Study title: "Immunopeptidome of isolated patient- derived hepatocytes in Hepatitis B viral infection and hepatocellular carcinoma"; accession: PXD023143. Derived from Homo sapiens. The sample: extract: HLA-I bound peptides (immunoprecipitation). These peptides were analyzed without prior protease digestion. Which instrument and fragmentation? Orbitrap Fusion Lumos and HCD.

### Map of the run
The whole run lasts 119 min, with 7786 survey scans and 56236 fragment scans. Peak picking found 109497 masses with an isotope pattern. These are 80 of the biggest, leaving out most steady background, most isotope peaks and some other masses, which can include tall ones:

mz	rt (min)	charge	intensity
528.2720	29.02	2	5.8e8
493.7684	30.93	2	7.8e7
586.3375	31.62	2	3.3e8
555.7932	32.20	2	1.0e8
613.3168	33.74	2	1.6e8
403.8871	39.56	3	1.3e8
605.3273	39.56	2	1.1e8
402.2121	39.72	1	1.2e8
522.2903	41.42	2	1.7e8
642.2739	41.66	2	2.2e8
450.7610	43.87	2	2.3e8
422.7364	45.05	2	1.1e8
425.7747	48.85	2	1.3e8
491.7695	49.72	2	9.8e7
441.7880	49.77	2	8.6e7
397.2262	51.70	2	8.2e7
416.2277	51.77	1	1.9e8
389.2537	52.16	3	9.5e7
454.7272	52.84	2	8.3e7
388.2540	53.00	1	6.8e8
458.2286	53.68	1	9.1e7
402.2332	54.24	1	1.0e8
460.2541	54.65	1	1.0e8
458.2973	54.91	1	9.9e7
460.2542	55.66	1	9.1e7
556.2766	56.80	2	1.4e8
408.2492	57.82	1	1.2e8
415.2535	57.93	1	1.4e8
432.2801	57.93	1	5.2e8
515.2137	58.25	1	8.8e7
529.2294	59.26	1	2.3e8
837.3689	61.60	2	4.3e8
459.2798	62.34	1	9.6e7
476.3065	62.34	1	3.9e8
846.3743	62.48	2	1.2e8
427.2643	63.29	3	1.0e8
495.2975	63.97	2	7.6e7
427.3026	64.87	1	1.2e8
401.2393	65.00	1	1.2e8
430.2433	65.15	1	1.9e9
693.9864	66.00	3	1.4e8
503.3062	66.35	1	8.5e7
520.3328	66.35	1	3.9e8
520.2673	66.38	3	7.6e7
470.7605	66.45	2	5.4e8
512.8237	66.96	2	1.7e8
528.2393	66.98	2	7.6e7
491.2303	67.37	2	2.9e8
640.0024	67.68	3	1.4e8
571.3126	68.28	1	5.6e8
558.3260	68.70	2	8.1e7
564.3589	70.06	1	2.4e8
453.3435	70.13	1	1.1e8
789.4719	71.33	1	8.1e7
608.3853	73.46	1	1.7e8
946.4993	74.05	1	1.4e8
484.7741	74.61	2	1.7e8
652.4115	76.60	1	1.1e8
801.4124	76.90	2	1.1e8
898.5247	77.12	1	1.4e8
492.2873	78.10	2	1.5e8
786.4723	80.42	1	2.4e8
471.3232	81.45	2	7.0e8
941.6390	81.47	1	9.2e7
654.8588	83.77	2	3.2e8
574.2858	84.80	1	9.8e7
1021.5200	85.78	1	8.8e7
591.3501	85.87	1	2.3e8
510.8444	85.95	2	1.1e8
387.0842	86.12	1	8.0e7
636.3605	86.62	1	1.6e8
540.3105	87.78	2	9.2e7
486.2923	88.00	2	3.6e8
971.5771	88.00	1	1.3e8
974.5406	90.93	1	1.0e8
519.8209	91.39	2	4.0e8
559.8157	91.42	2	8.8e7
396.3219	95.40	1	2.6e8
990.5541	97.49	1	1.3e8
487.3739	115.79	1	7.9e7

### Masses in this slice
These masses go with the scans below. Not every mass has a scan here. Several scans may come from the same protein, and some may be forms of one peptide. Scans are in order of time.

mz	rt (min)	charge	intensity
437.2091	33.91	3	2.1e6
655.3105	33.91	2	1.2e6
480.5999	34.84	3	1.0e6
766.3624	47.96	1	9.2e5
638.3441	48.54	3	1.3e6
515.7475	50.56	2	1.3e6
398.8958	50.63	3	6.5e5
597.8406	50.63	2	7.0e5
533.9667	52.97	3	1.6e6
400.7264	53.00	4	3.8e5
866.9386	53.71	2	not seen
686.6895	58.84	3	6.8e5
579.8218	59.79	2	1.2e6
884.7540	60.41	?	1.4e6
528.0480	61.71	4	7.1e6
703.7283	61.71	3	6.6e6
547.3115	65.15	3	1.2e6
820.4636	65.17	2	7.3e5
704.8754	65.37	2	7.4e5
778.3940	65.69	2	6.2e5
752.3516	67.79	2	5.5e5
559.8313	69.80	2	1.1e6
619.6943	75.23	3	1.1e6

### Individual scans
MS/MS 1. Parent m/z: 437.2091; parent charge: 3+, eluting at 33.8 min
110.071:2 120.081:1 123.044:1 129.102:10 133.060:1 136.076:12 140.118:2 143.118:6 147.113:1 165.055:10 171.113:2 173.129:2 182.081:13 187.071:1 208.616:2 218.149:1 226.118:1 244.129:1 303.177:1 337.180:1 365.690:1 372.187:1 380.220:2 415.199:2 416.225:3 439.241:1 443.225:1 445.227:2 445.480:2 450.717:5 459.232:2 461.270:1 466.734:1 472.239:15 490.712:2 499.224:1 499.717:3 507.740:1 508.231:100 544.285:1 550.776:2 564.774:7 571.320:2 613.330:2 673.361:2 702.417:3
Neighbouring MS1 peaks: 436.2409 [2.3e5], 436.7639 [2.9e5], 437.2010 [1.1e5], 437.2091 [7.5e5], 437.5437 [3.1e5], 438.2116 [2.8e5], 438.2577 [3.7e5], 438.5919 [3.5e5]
Call: GERTREGNDLY [fairly confident, 90%]
Protein: ATP synthase F(1) complex subunit beta, mitochondrial (ATP5F1B, P06576)
Peaks accounted for: [(508.231, "b9 2+"), (182.081, "y1"), (136.076, "Y immonium"), (564.774, "b10 2+"), (450.717, "b8 2+"), (499.717, "b9-NH3 2+"), (187.071, "b2"), (499.224, "b9-H2O 2+")]

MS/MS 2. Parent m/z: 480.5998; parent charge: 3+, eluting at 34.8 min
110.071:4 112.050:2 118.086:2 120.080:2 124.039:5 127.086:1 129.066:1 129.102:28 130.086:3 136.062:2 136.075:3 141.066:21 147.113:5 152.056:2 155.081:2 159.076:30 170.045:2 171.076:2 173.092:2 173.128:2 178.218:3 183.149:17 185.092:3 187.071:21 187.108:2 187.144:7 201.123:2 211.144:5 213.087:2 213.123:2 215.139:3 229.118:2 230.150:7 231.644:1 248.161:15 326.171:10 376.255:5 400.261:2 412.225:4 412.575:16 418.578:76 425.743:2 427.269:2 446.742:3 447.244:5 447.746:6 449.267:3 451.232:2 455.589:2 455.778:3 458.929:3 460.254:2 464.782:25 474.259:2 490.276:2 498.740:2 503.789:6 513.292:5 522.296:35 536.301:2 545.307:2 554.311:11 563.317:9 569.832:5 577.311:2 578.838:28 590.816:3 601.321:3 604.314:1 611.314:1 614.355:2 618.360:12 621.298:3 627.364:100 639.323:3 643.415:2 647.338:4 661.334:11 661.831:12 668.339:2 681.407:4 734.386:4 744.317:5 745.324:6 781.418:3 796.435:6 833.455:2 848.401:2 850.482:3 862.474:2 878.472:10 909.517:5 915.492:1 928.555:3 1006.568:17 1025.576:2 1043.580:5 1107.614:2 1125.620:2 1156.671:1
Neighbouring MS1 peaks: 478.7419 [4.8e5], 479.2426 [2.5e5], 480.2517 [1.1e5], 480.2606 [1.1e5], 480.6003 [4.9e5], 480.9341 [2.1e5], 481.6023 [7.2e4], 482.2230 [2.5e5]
Call: GEPIDERGPIKTK [confident, 99%]
Protein: ATP synthase F(1) complex subunit beta, mitochondrial (ATP5F1B, P06576)
Peaks accounted for: [(627.364, "y11 2+"), (418.578, "y11 3+"), (522.296, "y9 2+"), (159.076, "a2"), (129.102, "y1-H2O"), (578.838, "y10 2+"), (464.782, "y8 2+"), (187.071, "b2"), (183.149, "int PI-CO"), (248.161, "y2"), (618.360, "y11-H2O 2+"), (326.171, "int PID"), (230.150, "y2-H2O"), (147.113, "y1"), (1043.580, "y9"), (569.832, "y10-H2O 2+"), (211.144, "int PI"), (376.255, "y3"), (513.292, "y9-H2O 2+"), (647.338, "b12 2+"), (928.555, "y8"), (455.778, "y8-H2O 2+"), (130.086, "y1-NH3"), (201.123, "int ID-CO"), (668.339, "int PIDERG"), (155.081, "int GP"), (643.415, "y6"), (229.118, "int ID"), (400.261, "y7 2+"), (1025.576, "y9-H2O"), (127.086, "int GP-CO"), (611.314, "int PIDER"), (1156.671, "y10")]

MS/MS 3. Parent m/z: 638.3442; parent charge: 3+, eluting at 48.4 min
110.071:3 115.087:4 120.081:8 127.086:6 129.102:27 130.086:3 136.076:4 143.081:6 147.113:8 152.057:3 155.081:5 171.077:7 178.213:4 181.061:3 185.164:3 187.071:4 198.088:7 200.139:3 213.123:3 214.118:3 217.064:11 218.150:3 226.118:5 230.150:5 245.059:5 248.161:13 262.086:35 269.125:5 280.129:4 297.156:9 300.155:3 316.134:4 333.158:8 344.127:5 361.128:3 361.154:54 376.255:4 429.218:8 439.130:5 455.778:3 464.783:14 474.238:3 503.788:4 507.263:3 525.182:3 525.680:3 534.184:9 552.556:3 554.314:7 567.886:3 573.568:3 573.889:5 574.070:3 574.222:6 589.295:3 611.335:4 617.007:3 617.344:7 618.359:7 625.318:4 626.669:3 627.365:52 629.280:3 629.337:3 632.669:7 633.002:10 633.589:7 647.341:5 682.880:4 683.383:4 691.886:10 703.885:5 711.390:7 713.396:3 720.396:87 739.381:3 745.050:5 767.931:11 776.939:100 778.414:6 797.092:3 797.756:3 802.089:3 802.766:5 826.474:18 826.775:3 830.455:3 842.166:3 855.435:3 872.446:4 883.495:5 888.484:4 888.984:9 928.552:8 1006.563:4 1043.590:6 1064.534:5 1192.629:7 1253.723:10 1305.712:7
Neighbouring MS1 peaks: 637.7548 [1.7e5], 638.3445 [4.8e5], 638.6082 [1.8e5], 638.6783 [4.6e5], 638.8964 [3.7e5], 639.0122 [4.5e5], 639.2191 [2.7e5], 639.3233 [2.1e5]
Relative to scan 2, the neutral mass is about 473.23 Da heavier. The peaks in common include scan 2's y1, y2, y3, y8, y8 2+, y9 and y11 2+.
Call: M(ox)NVIGEPIDERGPIKTK [confident, 99%]
Protein: ATP synthase F(1) complex subunit beta, mitochondrial (ATP5F1B, P06576)
Peaks accounted for: [(776.939, "y14 2+"), (720.396, "y13 2+"), (361.154, "b3"), (627.365, "y11 2+"), (262.086, "b2"), (129.102, "y1-H2O"), (826.474, "y15 2+"), (464.783, "y8 2+"), (248.161, "y2"), (767.931, "y14-H2O 2+"), (633.002, "precursor-NH3 3+ 13C"), (691.886, "y12 2+"), (1253.723, "y11"), (297.156, "b3-CH4SO"), (147.113, "y1"), (928.552, "y8"), (333.158, "a3"), (198.088, "b2-CH4SO"), (618.359, "y11-H2O 2+"), (617.344, "precursor-CH4SO 3+ 13C"), (632.669, "precursor-NH3 3+"), (711.390, "y13-H2O 2+"), (1043.590, "y9"), (127.086, "int GP-CO"), (245.059, "b2-NH3"), (883.495, "y16 2+"), (344.127, "b3-NH3"), (230.150, "y2-H2O"), (155.081, "int GP"), (376.255, "y3"), (683.383, "y12-H2O 2+ 13C"), (187.071, "int GE"), (682.880, "y12-H2O 2+"), (214.118, "int NV"), (455.778, "y8-H2O 2+"), (130.086, "y1-NH3"), (617.007, "precursor-CH4SO 3+"), (474.238, "b4"), (300.155, "int IGE")]

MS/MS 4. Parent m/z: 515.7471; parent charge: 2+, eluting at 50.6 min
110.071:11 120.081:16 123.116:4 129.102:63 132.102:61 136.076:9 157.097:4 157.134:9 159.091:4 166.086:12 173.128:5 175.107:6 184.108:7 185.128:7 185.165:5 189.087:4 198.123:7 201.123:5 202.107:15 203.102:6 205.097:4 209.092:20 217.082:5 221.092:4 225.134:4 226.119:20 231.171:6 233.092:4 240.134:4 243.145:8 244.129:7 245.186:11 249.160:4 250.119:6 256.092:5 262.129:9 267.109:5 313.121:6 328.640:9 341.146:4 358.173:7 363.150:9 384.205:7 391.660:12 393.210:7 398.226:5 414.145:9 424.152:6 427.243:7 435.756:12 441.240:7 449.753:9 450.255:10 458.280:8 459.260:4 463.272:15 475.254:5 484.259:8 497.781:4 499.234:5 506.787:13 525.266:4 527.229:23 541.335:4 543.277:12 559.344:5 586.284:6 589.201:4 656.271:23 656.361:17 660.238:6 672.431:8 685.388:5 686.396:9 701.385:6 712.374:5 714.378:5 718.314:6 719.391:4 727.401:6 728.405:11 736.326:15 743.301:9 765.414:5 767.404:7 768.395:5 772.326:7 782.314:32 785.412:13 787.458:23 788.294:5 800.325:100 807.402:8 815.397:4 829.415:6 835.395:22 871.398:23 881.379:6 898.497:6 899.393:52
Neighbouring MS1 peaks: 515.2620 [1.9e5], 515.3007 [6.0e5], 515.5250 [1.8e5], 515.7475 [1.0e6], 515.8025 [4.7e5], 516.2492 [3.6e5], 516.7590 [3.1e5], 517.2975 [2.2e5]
Call: HEM(ox)IESGVI [confident, 99%]
Protein: ATP synthase F(1) complex subunit beta, mitochondrial (ATP5F1B, P06576)
Peaks accounted for: [(800.325, "b7"), (132.102, "y1"), (899.393, "b8"), (782.314, "b7-H2O"), (527.229, "b4"), (656.271, "b5"), (871.398, "a8"), (835.395, "b8-CH4SO"), (226.119, "int SGV-H2O"), (736.326, "b7-CH4SO"), (391.660, "b7-H2O 2+"), (110.071, "H immonium"), (414.145, "b3"), (328.640, "b5 2+"), (363.150, "b6-H2O 2+"), (743.301, "b6"), (772.326, "a7"), (244.129, "int SGV"), (881.379, "b8-H2O"), (231.171, "y2"), (499.234, "a4"), (267.109, "b2")]

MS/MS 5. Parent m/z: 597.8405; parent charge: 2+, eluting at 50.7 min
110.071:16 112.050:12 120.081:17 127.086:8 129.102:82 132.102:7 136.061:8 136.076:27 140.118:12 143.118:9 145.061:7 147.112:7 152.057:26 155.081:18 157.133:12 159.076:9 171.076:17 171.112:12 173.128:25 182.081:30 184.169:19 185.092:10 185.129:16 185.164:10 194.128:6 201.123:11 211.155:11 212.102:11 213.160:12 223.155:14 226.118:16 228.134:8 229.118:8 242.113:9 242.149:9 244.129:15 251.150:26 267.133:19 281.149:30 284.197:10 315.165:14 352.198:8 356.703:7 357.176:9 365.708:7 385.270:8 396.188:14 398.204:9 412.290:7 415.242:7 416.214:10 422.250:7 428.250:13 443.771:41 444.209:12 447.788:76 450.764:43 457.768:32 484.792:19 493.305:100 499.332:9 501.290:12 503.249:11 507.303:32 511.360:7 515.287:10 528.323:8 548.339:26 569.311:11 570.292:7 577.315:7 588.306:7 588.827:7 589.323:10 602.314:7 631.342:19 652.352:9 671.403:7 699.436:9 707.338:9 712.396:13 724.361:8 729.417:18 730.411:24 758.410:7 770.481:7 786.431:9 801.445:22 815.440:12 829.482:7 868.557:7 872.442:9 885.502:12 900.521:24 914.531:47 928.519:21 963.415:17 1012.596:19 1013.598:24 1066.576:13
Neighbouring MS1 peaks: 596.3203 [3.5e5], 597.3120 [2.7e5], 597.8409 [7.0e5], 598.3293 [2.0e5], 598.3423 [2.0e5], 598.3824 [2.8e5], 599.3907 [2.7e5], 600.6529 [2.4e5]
Call: KDATSKVALVY [confident, 99%]
Protein: ATP synthase F(1) complex subunit beta, mitochondrial (ATP5F1B, P06576)
Peaks accounted for: [(914.531, "b9"), (507.303, "b10 2+"), (457.768, "b9 2+"), (182.081, "y1"), (281.149, "y2"), (136.076, "Y immonium"), (1013.598, "b10"), (730.411, "b7"), (801.445, "b8"), (631.342, "b6"), (226.118, "b2-H2O"), (244.129, "b2"), (315.165, "b3"), (712.396, "b7-H2O"), (1066.576, "y10"), (503.249, "b5"), (416.214, "b4"), (284.197, "int VAL"), (589.323, "precursor-NH3 2+"), (398.204, "b4-H2O"), (412.290, "int KVAL"), (356.703, "b7-H2O 2+"), (365.708, "b7 2+")]

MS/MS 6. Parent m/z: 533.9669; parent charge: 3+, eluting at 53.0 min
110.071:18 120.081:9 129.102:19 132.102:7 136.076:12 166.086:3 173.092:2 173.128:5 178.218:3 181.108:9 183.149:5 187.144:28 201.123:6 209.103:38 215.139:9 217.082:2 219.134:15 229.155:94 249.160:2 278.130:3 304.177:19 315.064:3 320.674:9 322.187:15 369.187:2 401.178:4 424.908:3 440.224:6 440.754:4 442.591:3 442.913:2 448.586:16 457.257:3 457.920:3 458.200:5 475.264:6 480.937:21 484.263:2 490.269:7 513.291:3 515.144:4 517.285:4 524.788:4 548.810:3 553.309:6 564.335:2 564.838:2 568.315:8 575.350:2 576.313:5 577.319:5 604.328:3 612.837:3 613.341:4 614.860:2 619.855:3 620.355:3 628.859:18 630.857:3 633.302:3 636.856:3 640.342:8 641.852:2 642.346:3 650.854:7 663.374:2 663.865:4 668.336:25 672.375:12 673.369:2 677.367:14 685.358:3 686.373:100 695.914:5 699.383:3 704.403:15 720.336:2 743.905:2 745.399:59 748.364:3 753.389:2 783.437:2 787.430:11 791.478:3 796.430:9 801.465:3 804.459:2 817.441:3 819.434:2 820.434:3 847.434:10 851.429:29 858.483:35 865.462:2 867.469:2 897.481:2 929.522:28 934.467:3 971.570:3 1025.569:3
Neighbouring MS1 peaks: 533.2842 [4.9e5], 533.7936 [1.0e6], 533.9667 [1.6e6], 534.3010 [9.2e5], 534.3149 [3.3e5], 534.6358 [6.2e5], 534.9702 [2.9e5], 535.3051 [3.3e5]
Call: DERGPIKTKQFAPI [confident, 99%]
Protein: ATP synthase F(1) complex subunit beta, mitochondrial (ATP5F1B, P06576)
Peaks accounted for: [(686.373, "b12 2+"), (229.155, "y2"), (668.336, "b6"), (677.367, "b12-H2O 2+"), (787.430, "y7-NH3"), (120.081, "F immonium"), (796.430, "b7"), (640.342, "a6"), (568.315, "b10-H2O 2+"), (132.102, "y1"), (650.854, "b11 2+"), (475.264, "int KQFA"), (440.224, "int ERGP"), (577.319, "b10 2+"), (458.200, "b4"), (401.178, "b3"), (513.291, "b9 2+"), (278.130, "b5 2+"), (642.346, "b11-NH3 2+"), (1025.569, "b9"), (804.459, "y7"), (897.481, "b8"), (641.852, "b11-H2O 2+"), (217.082, "a2")]
Likely interfering peptide: TLM(ox)ERTVSL, charge 2, m/z 533.28; its peaks: b2 215.139, y2 219.134, y5 575.350, b6 748.364, b7 847.434, y7 851.429, b8 934.467

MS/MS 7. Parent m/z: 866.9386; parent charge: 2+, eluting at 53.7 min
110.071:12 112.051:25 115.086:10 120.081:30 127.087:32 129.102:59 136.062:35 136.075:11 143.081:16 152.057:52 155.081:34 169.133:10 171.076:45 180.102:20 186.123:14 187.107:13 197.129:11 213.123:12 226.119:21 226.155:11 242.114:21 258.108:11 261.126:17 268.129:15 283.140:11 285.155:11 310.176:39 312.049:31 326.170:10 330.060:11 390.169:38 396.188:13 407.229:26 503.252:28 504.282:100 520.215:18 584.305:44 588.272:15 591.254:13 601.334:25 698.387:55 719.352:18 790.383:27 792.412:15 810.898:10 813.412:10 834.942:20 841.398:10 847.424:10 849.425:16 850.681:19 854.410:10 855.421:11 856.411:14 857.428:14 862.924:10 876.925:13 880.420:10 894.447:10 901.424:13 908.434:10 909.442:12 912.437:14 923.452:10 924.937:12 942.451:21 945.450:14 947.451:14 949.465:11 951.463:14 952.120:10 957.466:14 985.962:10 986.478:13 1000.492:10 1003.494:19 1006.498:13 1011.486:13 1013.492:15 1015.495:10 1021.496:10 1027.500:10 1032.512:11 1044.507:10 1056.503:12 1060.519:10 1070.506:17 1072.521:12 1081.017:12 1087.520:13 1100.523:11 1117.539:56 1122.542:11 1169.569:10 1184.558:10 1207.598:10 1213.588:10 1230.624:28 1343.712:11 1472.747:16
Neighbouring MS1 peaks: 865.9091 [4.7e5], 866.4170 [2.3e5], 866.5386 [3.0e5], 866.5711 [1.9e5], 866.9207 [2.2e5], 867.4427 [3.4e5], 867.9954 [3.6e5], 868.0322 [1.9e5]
Call: IM(ox)ELINNVAKAHGGYS [confident, 99%]
Protein: ATP synthase F(1) complex subunit beta, mitochondrial (ATP5F1B, P06576)
Peaks accounted for: [(1117.539, "y11"), (390.169, "b3"), (1230.624, "y12"), (503.252, "b4"), (790.383, "y8"), (834.942, "precursor-CH4SO 2+"), (1003.494, "y10"), (520.215, "y5"), (719.352, "y7"), (261.126, "b2"), (1472.747, "y14"), (591.254, "y6"), (986.478, "y10-NH3"), (110.071, "H immonium"), (197.129, "b2-CH4SO"), (136.075, "Y immonium"), (1343.712, "y13"), (326.170, "b3-CH4SO"), (1213.588, "y12-NH3")]

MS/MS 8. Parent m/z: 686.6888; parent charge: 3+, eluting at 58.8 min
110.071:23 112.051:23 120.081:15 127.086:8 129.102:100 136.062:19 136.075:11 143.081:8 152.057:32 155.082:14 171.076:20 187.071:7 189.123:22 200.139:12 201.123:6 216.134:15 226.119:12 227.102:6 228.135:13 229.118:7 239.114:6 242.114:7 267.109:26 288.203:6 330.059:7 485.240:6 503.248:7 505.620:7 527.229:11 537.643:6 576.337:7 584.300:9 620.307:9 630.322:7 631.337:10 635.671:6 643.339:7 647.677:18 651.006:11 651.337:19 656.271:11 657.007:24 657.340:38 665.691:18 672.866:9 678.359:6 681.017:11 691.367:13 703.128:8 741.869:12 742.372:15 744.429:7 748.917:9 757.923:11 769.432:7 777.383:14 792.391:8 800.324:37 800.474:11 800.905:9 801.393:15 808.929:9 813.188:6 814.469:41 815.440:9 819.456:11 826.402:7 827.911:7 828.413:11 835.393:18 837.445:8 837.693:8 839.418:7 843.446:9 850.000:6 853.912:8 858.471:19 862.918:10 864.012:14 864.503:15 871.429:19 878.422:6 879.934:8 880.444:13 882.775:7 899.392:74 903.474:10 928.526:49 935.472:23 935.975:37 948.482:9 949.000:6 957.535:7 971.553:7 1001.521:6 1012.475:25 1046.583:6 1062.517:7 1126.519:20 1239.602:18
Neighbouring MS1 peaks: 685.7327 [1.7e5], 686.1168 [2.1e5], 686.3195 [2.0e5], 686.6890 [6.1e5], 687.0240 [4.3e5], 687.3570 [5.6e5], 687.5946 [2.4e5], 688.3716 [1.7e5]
Against scan 4, the neutral mass is about 1027.56 Da heavier. Recurring here: scan 4's b2, b4, b5, b7 and b8.
Call: HEM(ox)IESGVINLKDATSKVA [confident, 99%]
Protein: ATP synthase F(1) complex subunit beta, mitochondrial (ATP5F1B, P06576)
Peaks accounted for: [(899.392, "b8"), (935.975, "b17 2+ 13C"), (800.324, "b7"), (267.109, "b2"), (1012.475, "b9"), (935.472, "b17 2+"), (110.071, "H immonium"), (189.123, "y2"), (1126.519, "b10"), (871.429, "b16 2+"), (835.393, "b8-CH4SO"), (1239.602, "b11"), (742.372, "b13 2+ 13C"), (777.383, "b14 2+"), (691.367, "y7"), (741.869, "b13 2+"), (819.456, "y8"), (656.271, "b5"), (527.229, "b4"), (681.017, "precursor-NH3 3+"), (828.413, "b15 2+ 13C"), (862.918, "b16-NH3 2+"), (948.482, "b9-CH4SO"), (620.307, "b11 2+"), (827.911, "b15 2+"), (576.337, "y6"), (1062.517, "b10-CH4SO"), (239.114, "a2"), (1046.583, "y10")]

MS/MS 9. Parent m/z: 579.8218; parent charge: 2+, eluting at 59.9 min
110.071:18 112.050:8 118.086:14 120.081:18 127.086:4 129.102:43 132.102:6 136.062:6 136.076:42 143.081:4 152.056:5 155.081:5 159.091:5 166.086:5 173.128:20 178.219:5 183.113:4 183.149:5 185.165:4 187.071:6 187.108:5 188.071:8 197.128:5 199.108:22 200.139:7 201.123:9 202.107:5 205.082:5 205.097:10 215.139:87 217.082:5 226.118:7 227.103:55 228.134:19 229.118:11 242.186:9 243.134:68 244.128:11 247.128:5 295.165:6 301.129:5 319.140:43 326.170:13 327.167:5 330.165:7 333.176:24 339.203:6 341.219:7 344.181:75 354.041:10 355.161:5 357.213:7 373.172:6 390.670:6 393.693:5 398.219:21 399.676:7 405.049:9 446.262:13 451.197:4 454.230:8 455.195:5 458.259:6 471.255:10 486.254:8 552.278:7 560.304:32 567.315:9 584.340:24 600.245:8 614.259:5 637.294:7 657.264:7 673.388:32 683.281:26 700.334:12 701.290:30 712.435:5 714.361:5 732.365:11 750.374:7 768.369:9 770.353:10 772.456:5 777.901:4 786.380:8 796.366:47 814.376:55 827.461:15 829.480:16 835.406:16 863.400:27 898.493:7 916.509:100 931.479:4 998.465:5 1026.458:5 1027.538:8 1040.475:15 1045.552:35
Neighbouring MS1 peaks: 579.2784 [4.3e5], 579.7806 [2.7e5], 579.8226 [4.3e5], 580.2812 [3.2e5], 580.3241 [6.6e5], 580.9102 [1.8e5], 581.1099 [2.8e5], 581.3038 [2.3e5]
Call: IESGVINLKDA [confident, 99%]
Protein: ATP synthase F(1) complex subunit beta, mitochondrial (ATP5F1B, P06576)
Peaks accounted for: [(916.509, "y9"), (215.139, "a2"), (243.134, "b2"), (1045.552, "y10"), (673.388, "y6"), (560.304, "y5"), (333.176, "y3"), (829.480, "y8"), (446.262, "y4"), (244.128, "int SGV"), (471.255, "int NLKD"), (486.254, "b5"), (1027.538, "y10-H2O"), (330.165, "b3"), (341.219, "int INL"), (226.118, "int SGV-H2O"), (357.213, "int LKD"), (898.493, "y9-H2O"), (458.259, "a5"), (373.172, "int ESGV"), (187.071, "y2-H2O"), (772.456, "y7"), (205.082, "y2")]

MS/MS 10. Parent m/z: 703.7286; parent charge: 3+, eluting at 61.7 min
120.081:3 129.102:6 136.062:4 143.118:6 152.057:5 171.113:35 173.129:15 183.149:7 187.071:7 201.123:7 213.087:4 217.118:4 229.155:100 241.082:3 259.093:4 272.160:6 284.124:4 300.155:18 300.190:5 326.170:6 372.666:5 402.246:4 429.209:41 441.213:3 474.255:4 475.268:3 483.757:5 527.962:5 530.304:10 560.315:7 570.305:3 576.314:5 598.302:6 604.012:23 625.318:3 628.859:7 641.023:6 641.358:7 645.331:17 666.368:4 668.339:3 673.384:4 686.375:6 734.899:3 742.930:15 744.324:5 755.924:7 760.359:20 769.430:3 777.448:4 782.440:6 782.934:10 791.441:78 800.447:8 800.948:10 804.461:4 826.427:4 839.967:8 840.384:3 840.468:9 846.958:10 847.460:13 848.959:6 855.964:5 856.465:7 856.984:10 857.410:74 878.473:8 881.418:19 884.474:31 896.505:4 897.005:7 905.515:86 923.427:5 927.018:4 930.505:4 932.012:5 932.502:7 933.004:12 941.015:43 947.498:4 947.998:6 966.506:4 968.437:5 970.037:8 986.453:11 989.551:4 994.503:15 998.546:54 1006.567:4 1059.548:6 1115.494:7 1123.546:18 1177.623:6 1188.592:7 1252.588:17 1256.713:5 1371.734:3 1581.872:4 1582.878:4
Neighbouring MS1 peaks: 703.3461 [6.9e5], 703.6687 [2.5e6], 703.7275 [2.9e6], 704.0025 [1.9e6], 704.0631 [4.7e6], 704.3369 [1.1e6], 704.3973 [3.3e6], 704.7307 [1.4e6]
Compared with scan 6, the neutral mass is about 509.29 Da heavier. The peaks in common include that scan's y2 and y7. Shifted by that mass, divided by the ion's charge: that scan's b6 to 1177.623 (b11 here), b12 2+ to 941.015 (b17 2+ here).
Call: IGEPIDERGPIKTKQFAPI [confident, 99%]
Protein: ATP synthase F(1) complex subunit beta, mitochondrial (ATP5F1B, P06576)
Peaks accounted for: [(229.155, "y2"), (905.515, "y16 2+"), (791.441, "y14-H2O 2+"), (998.546, "y18 2+"), (941.015, "b17 2+"), (171.113, "b2"), (604.012, "y16 3+"), (300.155, "b3"), (742.930, "y13 2+"), (933.004, "b17-NH3 2+ 13C"), (800.948, "y14 2+ 13C"), (856.984, "y15 2+"), (970.037, "y17 2+"), (800.447, "y14 2+"), (897.005, "y16-NH3 2+"), (932.502, "b17-NH3 2+"), (187.071, "int GE"), (143.118, "a2"), (1177.623, "b11"), (326.170, "int PID"), (272.160, "a3"), (300.190, "y3"), (932.012, "b17-H2O 2+"), (804.461, "y7"), (1582.878, "y14-H2O 13C"), (989.551, "b18 2+"), (1581.872, "y14-H2O"), (284.124, "int GEP"), (120.081, "F immonium"), (475.268, "int KQFA"), (625.318, "b6"), (668.339, "int PIDERG")]
Likely interfering peptide: SLLM(ox)HPDALEEPDDQNRI, charge 3, m/z 703.67; its peaks: b2 201.123, y3 402.246, y4 530.304, b5 598.302, y5 645.331, y6 760.359, y7 857.410, b8 881.418, y8 986.453, b9 994.503, y9 1115.494, b10 1123.546, b11 1252.588

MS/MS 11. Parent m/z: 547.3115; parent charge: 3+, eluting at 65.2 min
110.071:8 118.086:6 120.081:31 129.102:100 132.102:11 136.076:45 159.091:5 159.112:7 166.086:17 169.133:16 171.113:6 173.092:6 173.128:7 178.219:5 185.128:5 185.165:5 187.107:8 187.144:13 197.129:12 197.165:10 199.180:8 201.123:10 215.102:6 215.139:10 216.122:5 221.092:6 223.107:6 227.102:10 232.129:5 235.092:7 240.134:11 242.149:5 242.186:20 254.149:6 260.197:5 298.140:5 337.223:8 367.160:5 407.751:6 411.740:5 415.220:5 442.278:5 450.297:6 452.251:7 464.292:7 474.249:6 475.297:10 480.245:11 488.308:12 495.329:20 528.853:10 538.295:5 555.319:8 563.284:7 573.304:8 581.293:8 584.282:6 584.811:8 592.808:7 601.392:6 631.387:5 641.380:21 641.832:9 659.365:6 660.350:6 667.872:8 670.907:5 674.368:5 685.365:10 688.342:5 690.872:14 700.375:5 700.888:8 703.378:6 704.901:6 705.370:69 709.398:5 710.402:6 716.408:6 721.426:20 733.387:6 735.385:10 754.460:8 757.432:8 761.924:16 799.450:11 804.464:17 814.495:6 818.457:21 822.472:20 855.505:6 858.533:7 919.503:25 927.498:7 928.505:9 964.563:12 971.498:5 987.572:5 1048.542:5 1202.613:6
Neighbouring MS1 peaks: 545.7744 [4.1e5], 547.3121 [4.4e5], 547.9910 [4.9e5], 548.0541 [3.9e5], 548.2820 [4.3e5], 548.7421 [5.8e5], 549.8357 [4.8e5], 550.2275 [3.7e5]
Call: KIPVGPETLGRIM(ox)NV [confident, 99%]
Protein: ATP synthase F(1) complex subunit beta, mitochondrial (ATP5F1B, P06576)
Peaks accounted for: [(705.370, "y6"), (919.503, "y8"), (818.457, "y7"), (721.426, "b7"), (822.472, "b8"), (242.186, "b2"), (495.329, "b5"), (804.464, "b8-H2O"), (761.924, "b14 2+"), (690.872, "y13-H2O 2+"), (480.245, "int PVGPE"), (581.293, "int PVGPET"), (754.460, "y7-CH4SO"), (573.304, "y10 2+"), (592.808, "y11-H2O 2+"), (1202.613, "y11"), (855.505, "y8-CH4SO"), (474.249, "int GRIM(ox)"), (118.086, "y1"), (215.102, "y2-NH3"), (704.901, "b13 2+"), (254.149, "int PVG"), (232.129, "y2"), (1048.542, "y9"), (631.387, "b12 2+"), (688.342, "y6-NH3"), (411.740, "b8 2+")]

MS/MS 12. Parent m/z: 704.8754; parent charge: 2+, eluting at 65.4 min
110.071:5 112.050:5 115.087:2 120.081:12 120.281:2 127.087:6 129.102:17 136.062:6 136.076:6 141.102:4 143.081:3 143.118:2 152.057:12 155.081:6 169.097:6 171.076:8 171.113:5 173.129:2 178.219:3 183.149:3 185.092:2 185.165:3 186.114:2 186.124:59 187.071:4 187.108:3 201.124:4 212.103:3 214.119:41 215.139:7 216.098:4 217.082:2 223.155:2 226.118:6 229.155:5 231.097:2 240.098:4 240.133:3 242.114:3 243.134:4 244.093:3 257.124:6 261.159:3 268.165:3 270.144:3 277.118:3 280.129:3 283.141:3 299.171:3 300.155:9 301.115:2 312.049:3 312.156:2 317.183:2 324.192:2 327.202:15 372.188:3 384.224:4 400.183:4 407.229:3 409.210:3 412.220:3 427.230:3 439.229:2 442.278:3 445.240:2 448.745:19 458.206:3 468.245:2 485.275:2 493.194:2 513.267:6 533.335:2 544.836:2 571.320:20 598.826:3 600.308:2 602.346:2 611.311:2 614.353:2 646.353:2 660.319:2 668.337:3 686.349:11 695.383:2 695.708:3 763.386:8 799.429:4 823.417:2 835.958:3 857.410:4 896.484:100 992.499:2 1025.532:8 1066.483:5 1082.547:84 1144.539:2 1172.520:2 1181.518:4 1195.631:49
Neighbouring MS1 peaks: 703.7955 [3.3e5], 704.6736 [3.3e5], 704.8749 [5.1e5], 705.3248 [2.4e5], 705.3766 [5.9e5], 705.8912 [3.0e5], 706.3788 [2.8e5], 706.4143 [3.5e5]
Call: NVIGEPIDERGPI [confident, 99%]
Protein: ATP synthase F(1) complex subunit beta, mitochondrial (ATP5F1B, P06576)
Peaks accounted for: [(896.484, "y8"), (1082.547, "y10"), (186.124, "a2"), (1195.631, "y11"), (214.119, "b2"), (571.320, "y5"), (448.745, "y8 2+"), (327.202, "b3"), (686.349, "y6"), (300.155, "int IGE"), (1025.532, "y9"), (127.087, "int GP-CO"), (155.081, "int GP"), (513.267, "b5"), (229.155, "y2"), (171.113, "int IG"), (384.224, "b4"), (799.429, "y7"), (187.071, "int GE"), (442.278, "y4"), (268.165, "y3-H2O"), (668.337, "y6-H2O"), (143.118, "int IG-CO"), (611.311, "int PIDER"), (485.275, "a5")]

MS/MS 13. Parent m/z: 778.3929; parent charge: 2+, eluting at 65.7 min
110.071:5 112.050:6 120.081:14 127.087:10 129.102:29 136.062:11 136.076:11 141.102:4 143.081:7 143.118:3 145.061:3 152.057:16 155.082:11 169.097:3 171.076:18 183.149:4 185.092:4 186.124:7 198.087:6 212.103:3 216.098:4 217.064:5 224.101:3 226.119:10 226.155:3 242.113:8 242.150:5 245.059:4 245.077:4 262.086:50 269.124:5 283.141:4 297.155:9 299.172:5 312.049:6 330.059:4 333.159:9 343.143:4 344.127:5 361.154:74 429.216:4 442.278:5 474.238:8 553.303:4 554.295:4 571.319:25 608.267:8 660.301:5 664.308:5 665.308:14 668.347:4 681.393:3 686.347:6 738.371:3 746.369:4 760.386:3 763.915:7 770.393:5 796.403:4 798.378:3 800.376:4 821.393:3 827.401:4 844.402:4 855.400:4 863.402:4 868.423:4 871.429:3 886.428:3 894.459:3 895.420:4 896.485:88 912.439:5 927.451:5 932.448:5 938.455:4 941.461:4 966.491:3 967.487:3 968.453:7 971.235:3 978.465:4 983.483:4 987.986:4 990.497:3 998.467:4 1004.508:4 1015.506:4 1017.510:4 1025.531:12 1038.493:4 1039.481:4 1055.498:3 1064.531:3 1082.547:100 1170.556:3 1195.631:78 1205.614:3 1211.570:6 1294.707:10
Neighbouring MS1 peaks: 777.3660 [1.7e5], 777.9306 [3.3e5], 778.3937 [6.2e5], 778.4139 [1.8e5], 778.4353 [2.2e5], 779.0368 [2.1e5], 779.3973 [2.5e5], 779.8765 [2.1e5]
Compared with scan 3, this peptide measures about 357.24 Da lighter. Recurring here: that scan's b2, b3 and b4. Shifted by that mass: that scan's y8 to 571.319 (y5 here), y9 to 686.347 (y6 here), y11 to 896.485 (y8 here).
Call: M(ox)NVIGEPIDERGPI [confident, 99%]
Protein: ATP synthase F(1) complex subunit beta, mitochondrial (ATP5F1B, P06576)
Peaks accounted for: [(1082.547, "y10"), (896.485, "y8"), (1195.631, "y11"), (361.154, "b3"), (262.086, "b2"), (571.319, "y5"), (1025.531, "y9"), (155.082, "int GP"), (127.087, "int GP-CO"), (1294.707, "y12"), (333.159, "a3"), (297.155, "b3-CH4SO"), (474.238, "b4"), (686.347, "y6"), (198.087, "b2-CH4SO"), (442.278, "y4"), (344.127, "b3-NH3"), (660.301, "b6"), (245.059, "b2-NH3"), (245.077, "int DE"), (554.295, "y5-NH3"), (343.143, "b3-H2O"), (1064.531, "y10-H2O")]

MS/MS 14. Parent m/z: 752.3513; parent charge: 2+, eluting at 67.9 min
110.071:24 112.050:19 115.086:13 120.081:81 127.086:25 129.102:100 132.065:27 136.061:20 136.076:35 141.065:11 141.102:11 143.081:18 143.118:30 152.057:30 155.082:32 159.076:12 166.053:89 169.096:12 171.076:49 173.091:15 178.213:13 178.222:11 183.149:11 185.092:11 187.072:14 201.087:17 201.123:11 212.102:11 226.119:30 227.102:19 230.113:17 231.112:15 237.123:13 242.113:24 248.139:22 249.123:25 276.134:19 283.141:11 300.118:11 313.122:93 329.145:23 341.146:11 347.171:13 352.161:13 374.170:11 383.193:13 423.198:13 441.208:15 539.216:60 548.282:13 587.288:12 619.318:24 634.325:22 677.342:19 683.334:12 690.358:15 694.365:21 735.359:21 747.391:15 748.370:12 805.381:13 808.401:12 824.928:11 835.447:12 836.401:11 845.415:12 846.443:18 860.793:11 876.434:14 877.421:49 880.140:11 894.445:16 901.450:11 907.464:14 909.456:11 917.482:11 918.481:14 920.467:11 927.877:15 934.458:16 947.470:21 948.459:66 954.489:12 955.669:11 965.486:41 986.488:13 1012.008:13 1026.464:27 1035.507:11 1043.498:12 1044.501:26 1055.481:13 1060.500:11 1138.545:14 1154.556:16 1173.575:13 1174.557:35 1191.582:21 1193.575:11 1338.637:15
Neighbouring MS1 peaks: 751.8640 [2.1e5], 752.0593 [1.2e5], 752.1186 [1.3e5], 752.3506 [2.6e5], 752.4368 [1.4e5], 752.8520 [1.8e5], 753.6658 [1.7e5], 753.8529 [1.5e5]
Call: QFAPIHAEAPEFM(ox) [confident, 99%]
Protein: ATP synthase F(1) complex subunit beta, mitochondrial (ATP5F1B, P06576)
Peaks accounted for: [(313.122, "y2"), (166.053, "y1"), (120.081, "F immonium"), (948.459, "b9-NH3"), (539.216, "y4"), (877.421, "b8-NH3"), (965.486, "b9"), (1174.557, "b11-NH3"), (249.123, "y2-CH4SO"), (619.318, "int PIHAEA"), (110.071, "H immonium"), (248.139, "a2"), (1191.582, "b11"), (694.365, "b6"), (947.470, "b9-H2O"), (677.342, "b6-NH3"), (276.134, "b2"), (894.445, "b8"), (747.391, "b7-H2O"), (1338.637, "b12"), (876.434, "b8-H2O"), (347.171, "b3"), (1173.575, "b11-H2O"), (548.282, "int PIHAE"), (748.370, "b7-NH3"), (587.288, "b11-H2O 2+"), (374.170, "int PEF")]

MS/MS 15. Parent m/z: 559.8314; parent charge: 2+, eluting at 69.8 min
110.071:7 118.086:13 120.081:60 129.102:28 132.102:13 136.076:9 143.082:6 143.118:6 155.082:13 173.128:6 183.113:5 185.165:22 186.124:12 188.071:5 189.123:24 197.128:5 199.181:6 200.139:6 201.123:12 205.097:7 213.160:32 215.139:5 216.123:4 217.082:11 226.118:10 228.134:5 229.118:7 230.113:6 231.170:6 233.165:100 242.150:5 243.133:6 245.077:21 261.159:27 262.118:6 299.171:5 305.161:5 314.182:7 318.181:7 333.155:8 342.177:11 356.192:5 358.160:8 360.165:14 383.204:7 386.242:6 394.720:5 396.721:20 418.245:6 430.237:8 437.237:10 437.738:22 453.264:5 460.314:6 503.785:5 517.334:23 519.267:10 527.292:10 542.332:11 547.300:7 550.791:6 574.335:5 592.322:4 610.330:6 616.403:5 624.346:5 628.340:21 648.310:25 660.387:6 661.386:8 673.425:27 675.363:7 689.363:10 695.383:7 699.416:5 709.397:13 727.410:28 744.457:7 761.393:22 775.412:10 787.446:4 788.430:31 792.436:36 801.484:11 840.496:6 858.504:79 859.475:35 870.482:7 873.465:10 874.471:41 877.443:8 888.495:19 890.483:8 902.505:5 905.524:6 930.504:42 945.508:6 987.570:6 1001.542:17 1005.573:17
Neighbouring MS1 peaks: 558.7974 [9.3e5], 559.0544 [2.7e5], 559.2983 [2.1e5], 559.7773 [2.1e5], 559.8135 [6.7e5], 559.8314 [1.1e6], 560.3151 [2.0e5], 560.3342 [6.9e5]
Call: LFGGAGVGKTVL [confident, 99%]
Protein: ATP synthase F(1) complex subunit beta, mitochondrial (ATP5F1B, P06576)
Peaks accounted for: [(233.165, "a2"), (858.504, "y10"), (120.081, "F immonium"), (213.160, "y2-H2O"), (261.159, "b2"), (673.425, "y7"), (517.334, "y5"), (888.495, "b10"), (1005.573, "y11"), (132.102, "y1"), (801.484, "y9"), (333.155, "int FGGA"), (318.181, "b3"), (744.457, "y8"), (870.482, "b10-H2O"), (386.242, "int VGKT"), (262.118, "int FGG"), (840.496, "y10-H2O"), (987.570, "b11"), (460.314, "y4"), (231.170, "y2"), (616.403, "y6"), (228.134, "int AGV"), (787.446, "b9")]

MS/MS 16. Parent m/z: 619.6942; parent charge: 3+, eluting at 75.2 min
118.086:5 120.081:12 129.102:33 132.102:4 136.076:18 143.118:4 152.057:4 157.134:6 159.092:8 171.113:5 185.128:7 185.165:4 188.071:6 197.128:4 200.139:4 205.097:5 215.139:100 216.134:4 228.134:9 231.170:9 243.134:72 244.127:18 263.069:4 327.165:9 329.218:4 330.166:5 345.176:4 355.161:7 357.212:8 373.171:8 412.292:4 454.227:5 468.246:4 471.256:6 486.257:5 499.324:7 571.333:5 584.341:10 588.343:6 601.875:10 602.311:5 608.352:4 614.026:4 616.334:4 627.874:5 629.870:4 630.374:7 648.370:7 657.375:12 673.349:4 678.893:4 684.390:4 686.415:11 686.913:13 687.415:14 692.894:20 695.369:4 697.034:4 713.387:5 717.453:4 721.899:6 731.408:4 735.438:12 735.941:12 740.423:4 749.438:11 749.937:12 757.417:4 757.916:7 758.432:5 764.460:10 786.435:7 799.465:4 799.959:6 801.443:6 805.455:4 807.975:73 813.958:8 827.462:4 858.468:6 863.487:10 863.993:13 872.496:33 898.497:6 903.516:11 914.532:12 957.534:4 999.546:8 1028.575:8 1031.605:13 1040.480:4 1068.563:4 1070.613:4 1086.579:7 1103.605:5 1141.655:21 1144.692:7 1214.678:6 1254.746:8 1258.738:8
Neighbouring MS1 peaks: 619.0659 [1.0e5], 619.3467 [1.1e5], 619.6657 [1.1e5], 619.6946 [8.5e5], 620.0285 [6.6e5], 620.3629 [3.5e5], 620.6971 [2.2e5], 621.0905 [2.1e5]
Compared with scan 9, the neutral mass is about 698.43 Da heavier. The peaks in common include that scan's b2, b3 and b5. Shifted by that mass: that scan's y2 to 903.516 (y9 here), y3 to 1031.605 (y10 here), y4 to 1144.692 (y11 here), y5 to 1258.738 (y12 here).
Call: IESGVINLKDATSKVALV [confident, 99%]
Protein: ATP synthase F(1) complex subunit beta, mitochondrial (ATP5F1B, P06576)
Peaks accounted for: [(215.139, "a2"), (807.975, "y16 2+"), (243.134, "b2"), (872.496, "y17 2+"), (244.127, "int KD"), (687.415, "y13 2+ 13C2"), (1031.605, "y10"), (863.993, "y17-H2O 2+ 13C"), (686.913, "y13 2+ 13C"), (735.941, "y14 2+"), (903.516, "y9"), (686.415, "y13 2+"), (863.487, "y17-H2O 2+"), (764.460, "y15 2+"), (228.134, "int IN"), (231.170, "y2"), (373.171, "int ESGV"), (1258.738, "y12"), (357.212, "int LKD"), (813.958, "b16 2+"), (185.128, "int AL"), (1144.692, "y11"), (471.256, "int NLKD"), (157.134, "int AL-CO"), (118.086, "y1"), (171.113, "int VA"), (330.166, "b3"), (713.387, "b7"), (486.257, "b5"), (717.453, "y7"), (216.134, "int SK"), (629.870, "y12 2+"), (412.292, "int KVAL"), (143.118, "int VA-CO"), (695.369, "b7-H2O"), (799.465, "y16-NH3 2+"), (468.246, "b5-H2O"), (200.139, "int IN-CO"), (614.026, "precursor-NH3 3+")]

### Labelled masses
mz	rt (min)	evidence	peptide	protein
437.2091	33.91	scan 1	GERTREGNDLY	ATP5F1B
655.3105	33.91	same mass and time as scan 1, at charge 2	GERTREGNDLY	ATP5F1B
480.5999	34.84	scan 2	GEPIDERGPIKTK	ATP5F1B
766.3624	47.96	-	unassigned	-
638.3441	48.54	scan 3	M(ox)NVIGEPIDERGPIKTK	ATP5F1B
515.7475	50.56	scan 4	HEM(ox)IESGVI	ATP5F1B
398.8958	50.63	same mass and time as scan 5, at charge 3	KDATSKVALVY	ATP5F1B
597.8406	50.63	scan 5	KDATSKVALVY	ATP5F1B
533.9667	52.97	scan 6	DERGPIKTKQFAPI	ATP5F1B
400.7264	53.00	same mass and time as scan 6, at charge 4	DERGPIKTKQFAPI	ATP5F1B
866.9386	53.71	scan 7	IM(ox)ELINNVAKAHGGYS	ATP5F1B
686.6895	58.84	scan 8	HEM(ox)IESGVINLKDATSKVA	ATP5F1B
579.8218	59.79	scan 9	IESGVINLKDA	ATP5F1B
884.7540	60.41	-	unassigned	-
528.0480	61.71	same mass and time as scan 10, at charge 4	IGEPIDERGPIKTKQFAPI	ATP5F1B
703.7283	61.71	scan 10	IGEPIDERGPIKTKQFAPI	ATP5F1B
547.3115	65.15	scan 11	KIPVGPETLGRIM(ox)NV	ATP5F1B
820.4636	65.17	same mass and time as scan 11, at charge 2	KIPVGPETLGRIM(ox)NV	ATP5F1B
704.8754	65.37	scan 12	NVIGEPIDERGPI	ATP5F1B
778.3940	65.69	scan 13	M(ox)NVIGEPIDERGPI	ATP5F1B
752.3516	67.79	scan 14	QFAPIHAEAPEFM(ox)	ATP5F1B
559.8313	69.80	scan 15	LFGGAGVGKTVL	ATP5F1B
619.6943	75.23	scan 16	IESGVINLKDATSKVALV	ATP5F1B

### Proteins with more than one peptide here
- Scans 1, 2, 3, 4, 5, 6, 7, 8, 9, 10, 11, 12, 13, 14, 15 and 16: 16 peptides of ATP synthase F(1) complex subunit beta, mitochondrial (ATP5F1B, P06576). These scans cover residues 133-174, 204-231 and 237-269 of its 529 residues.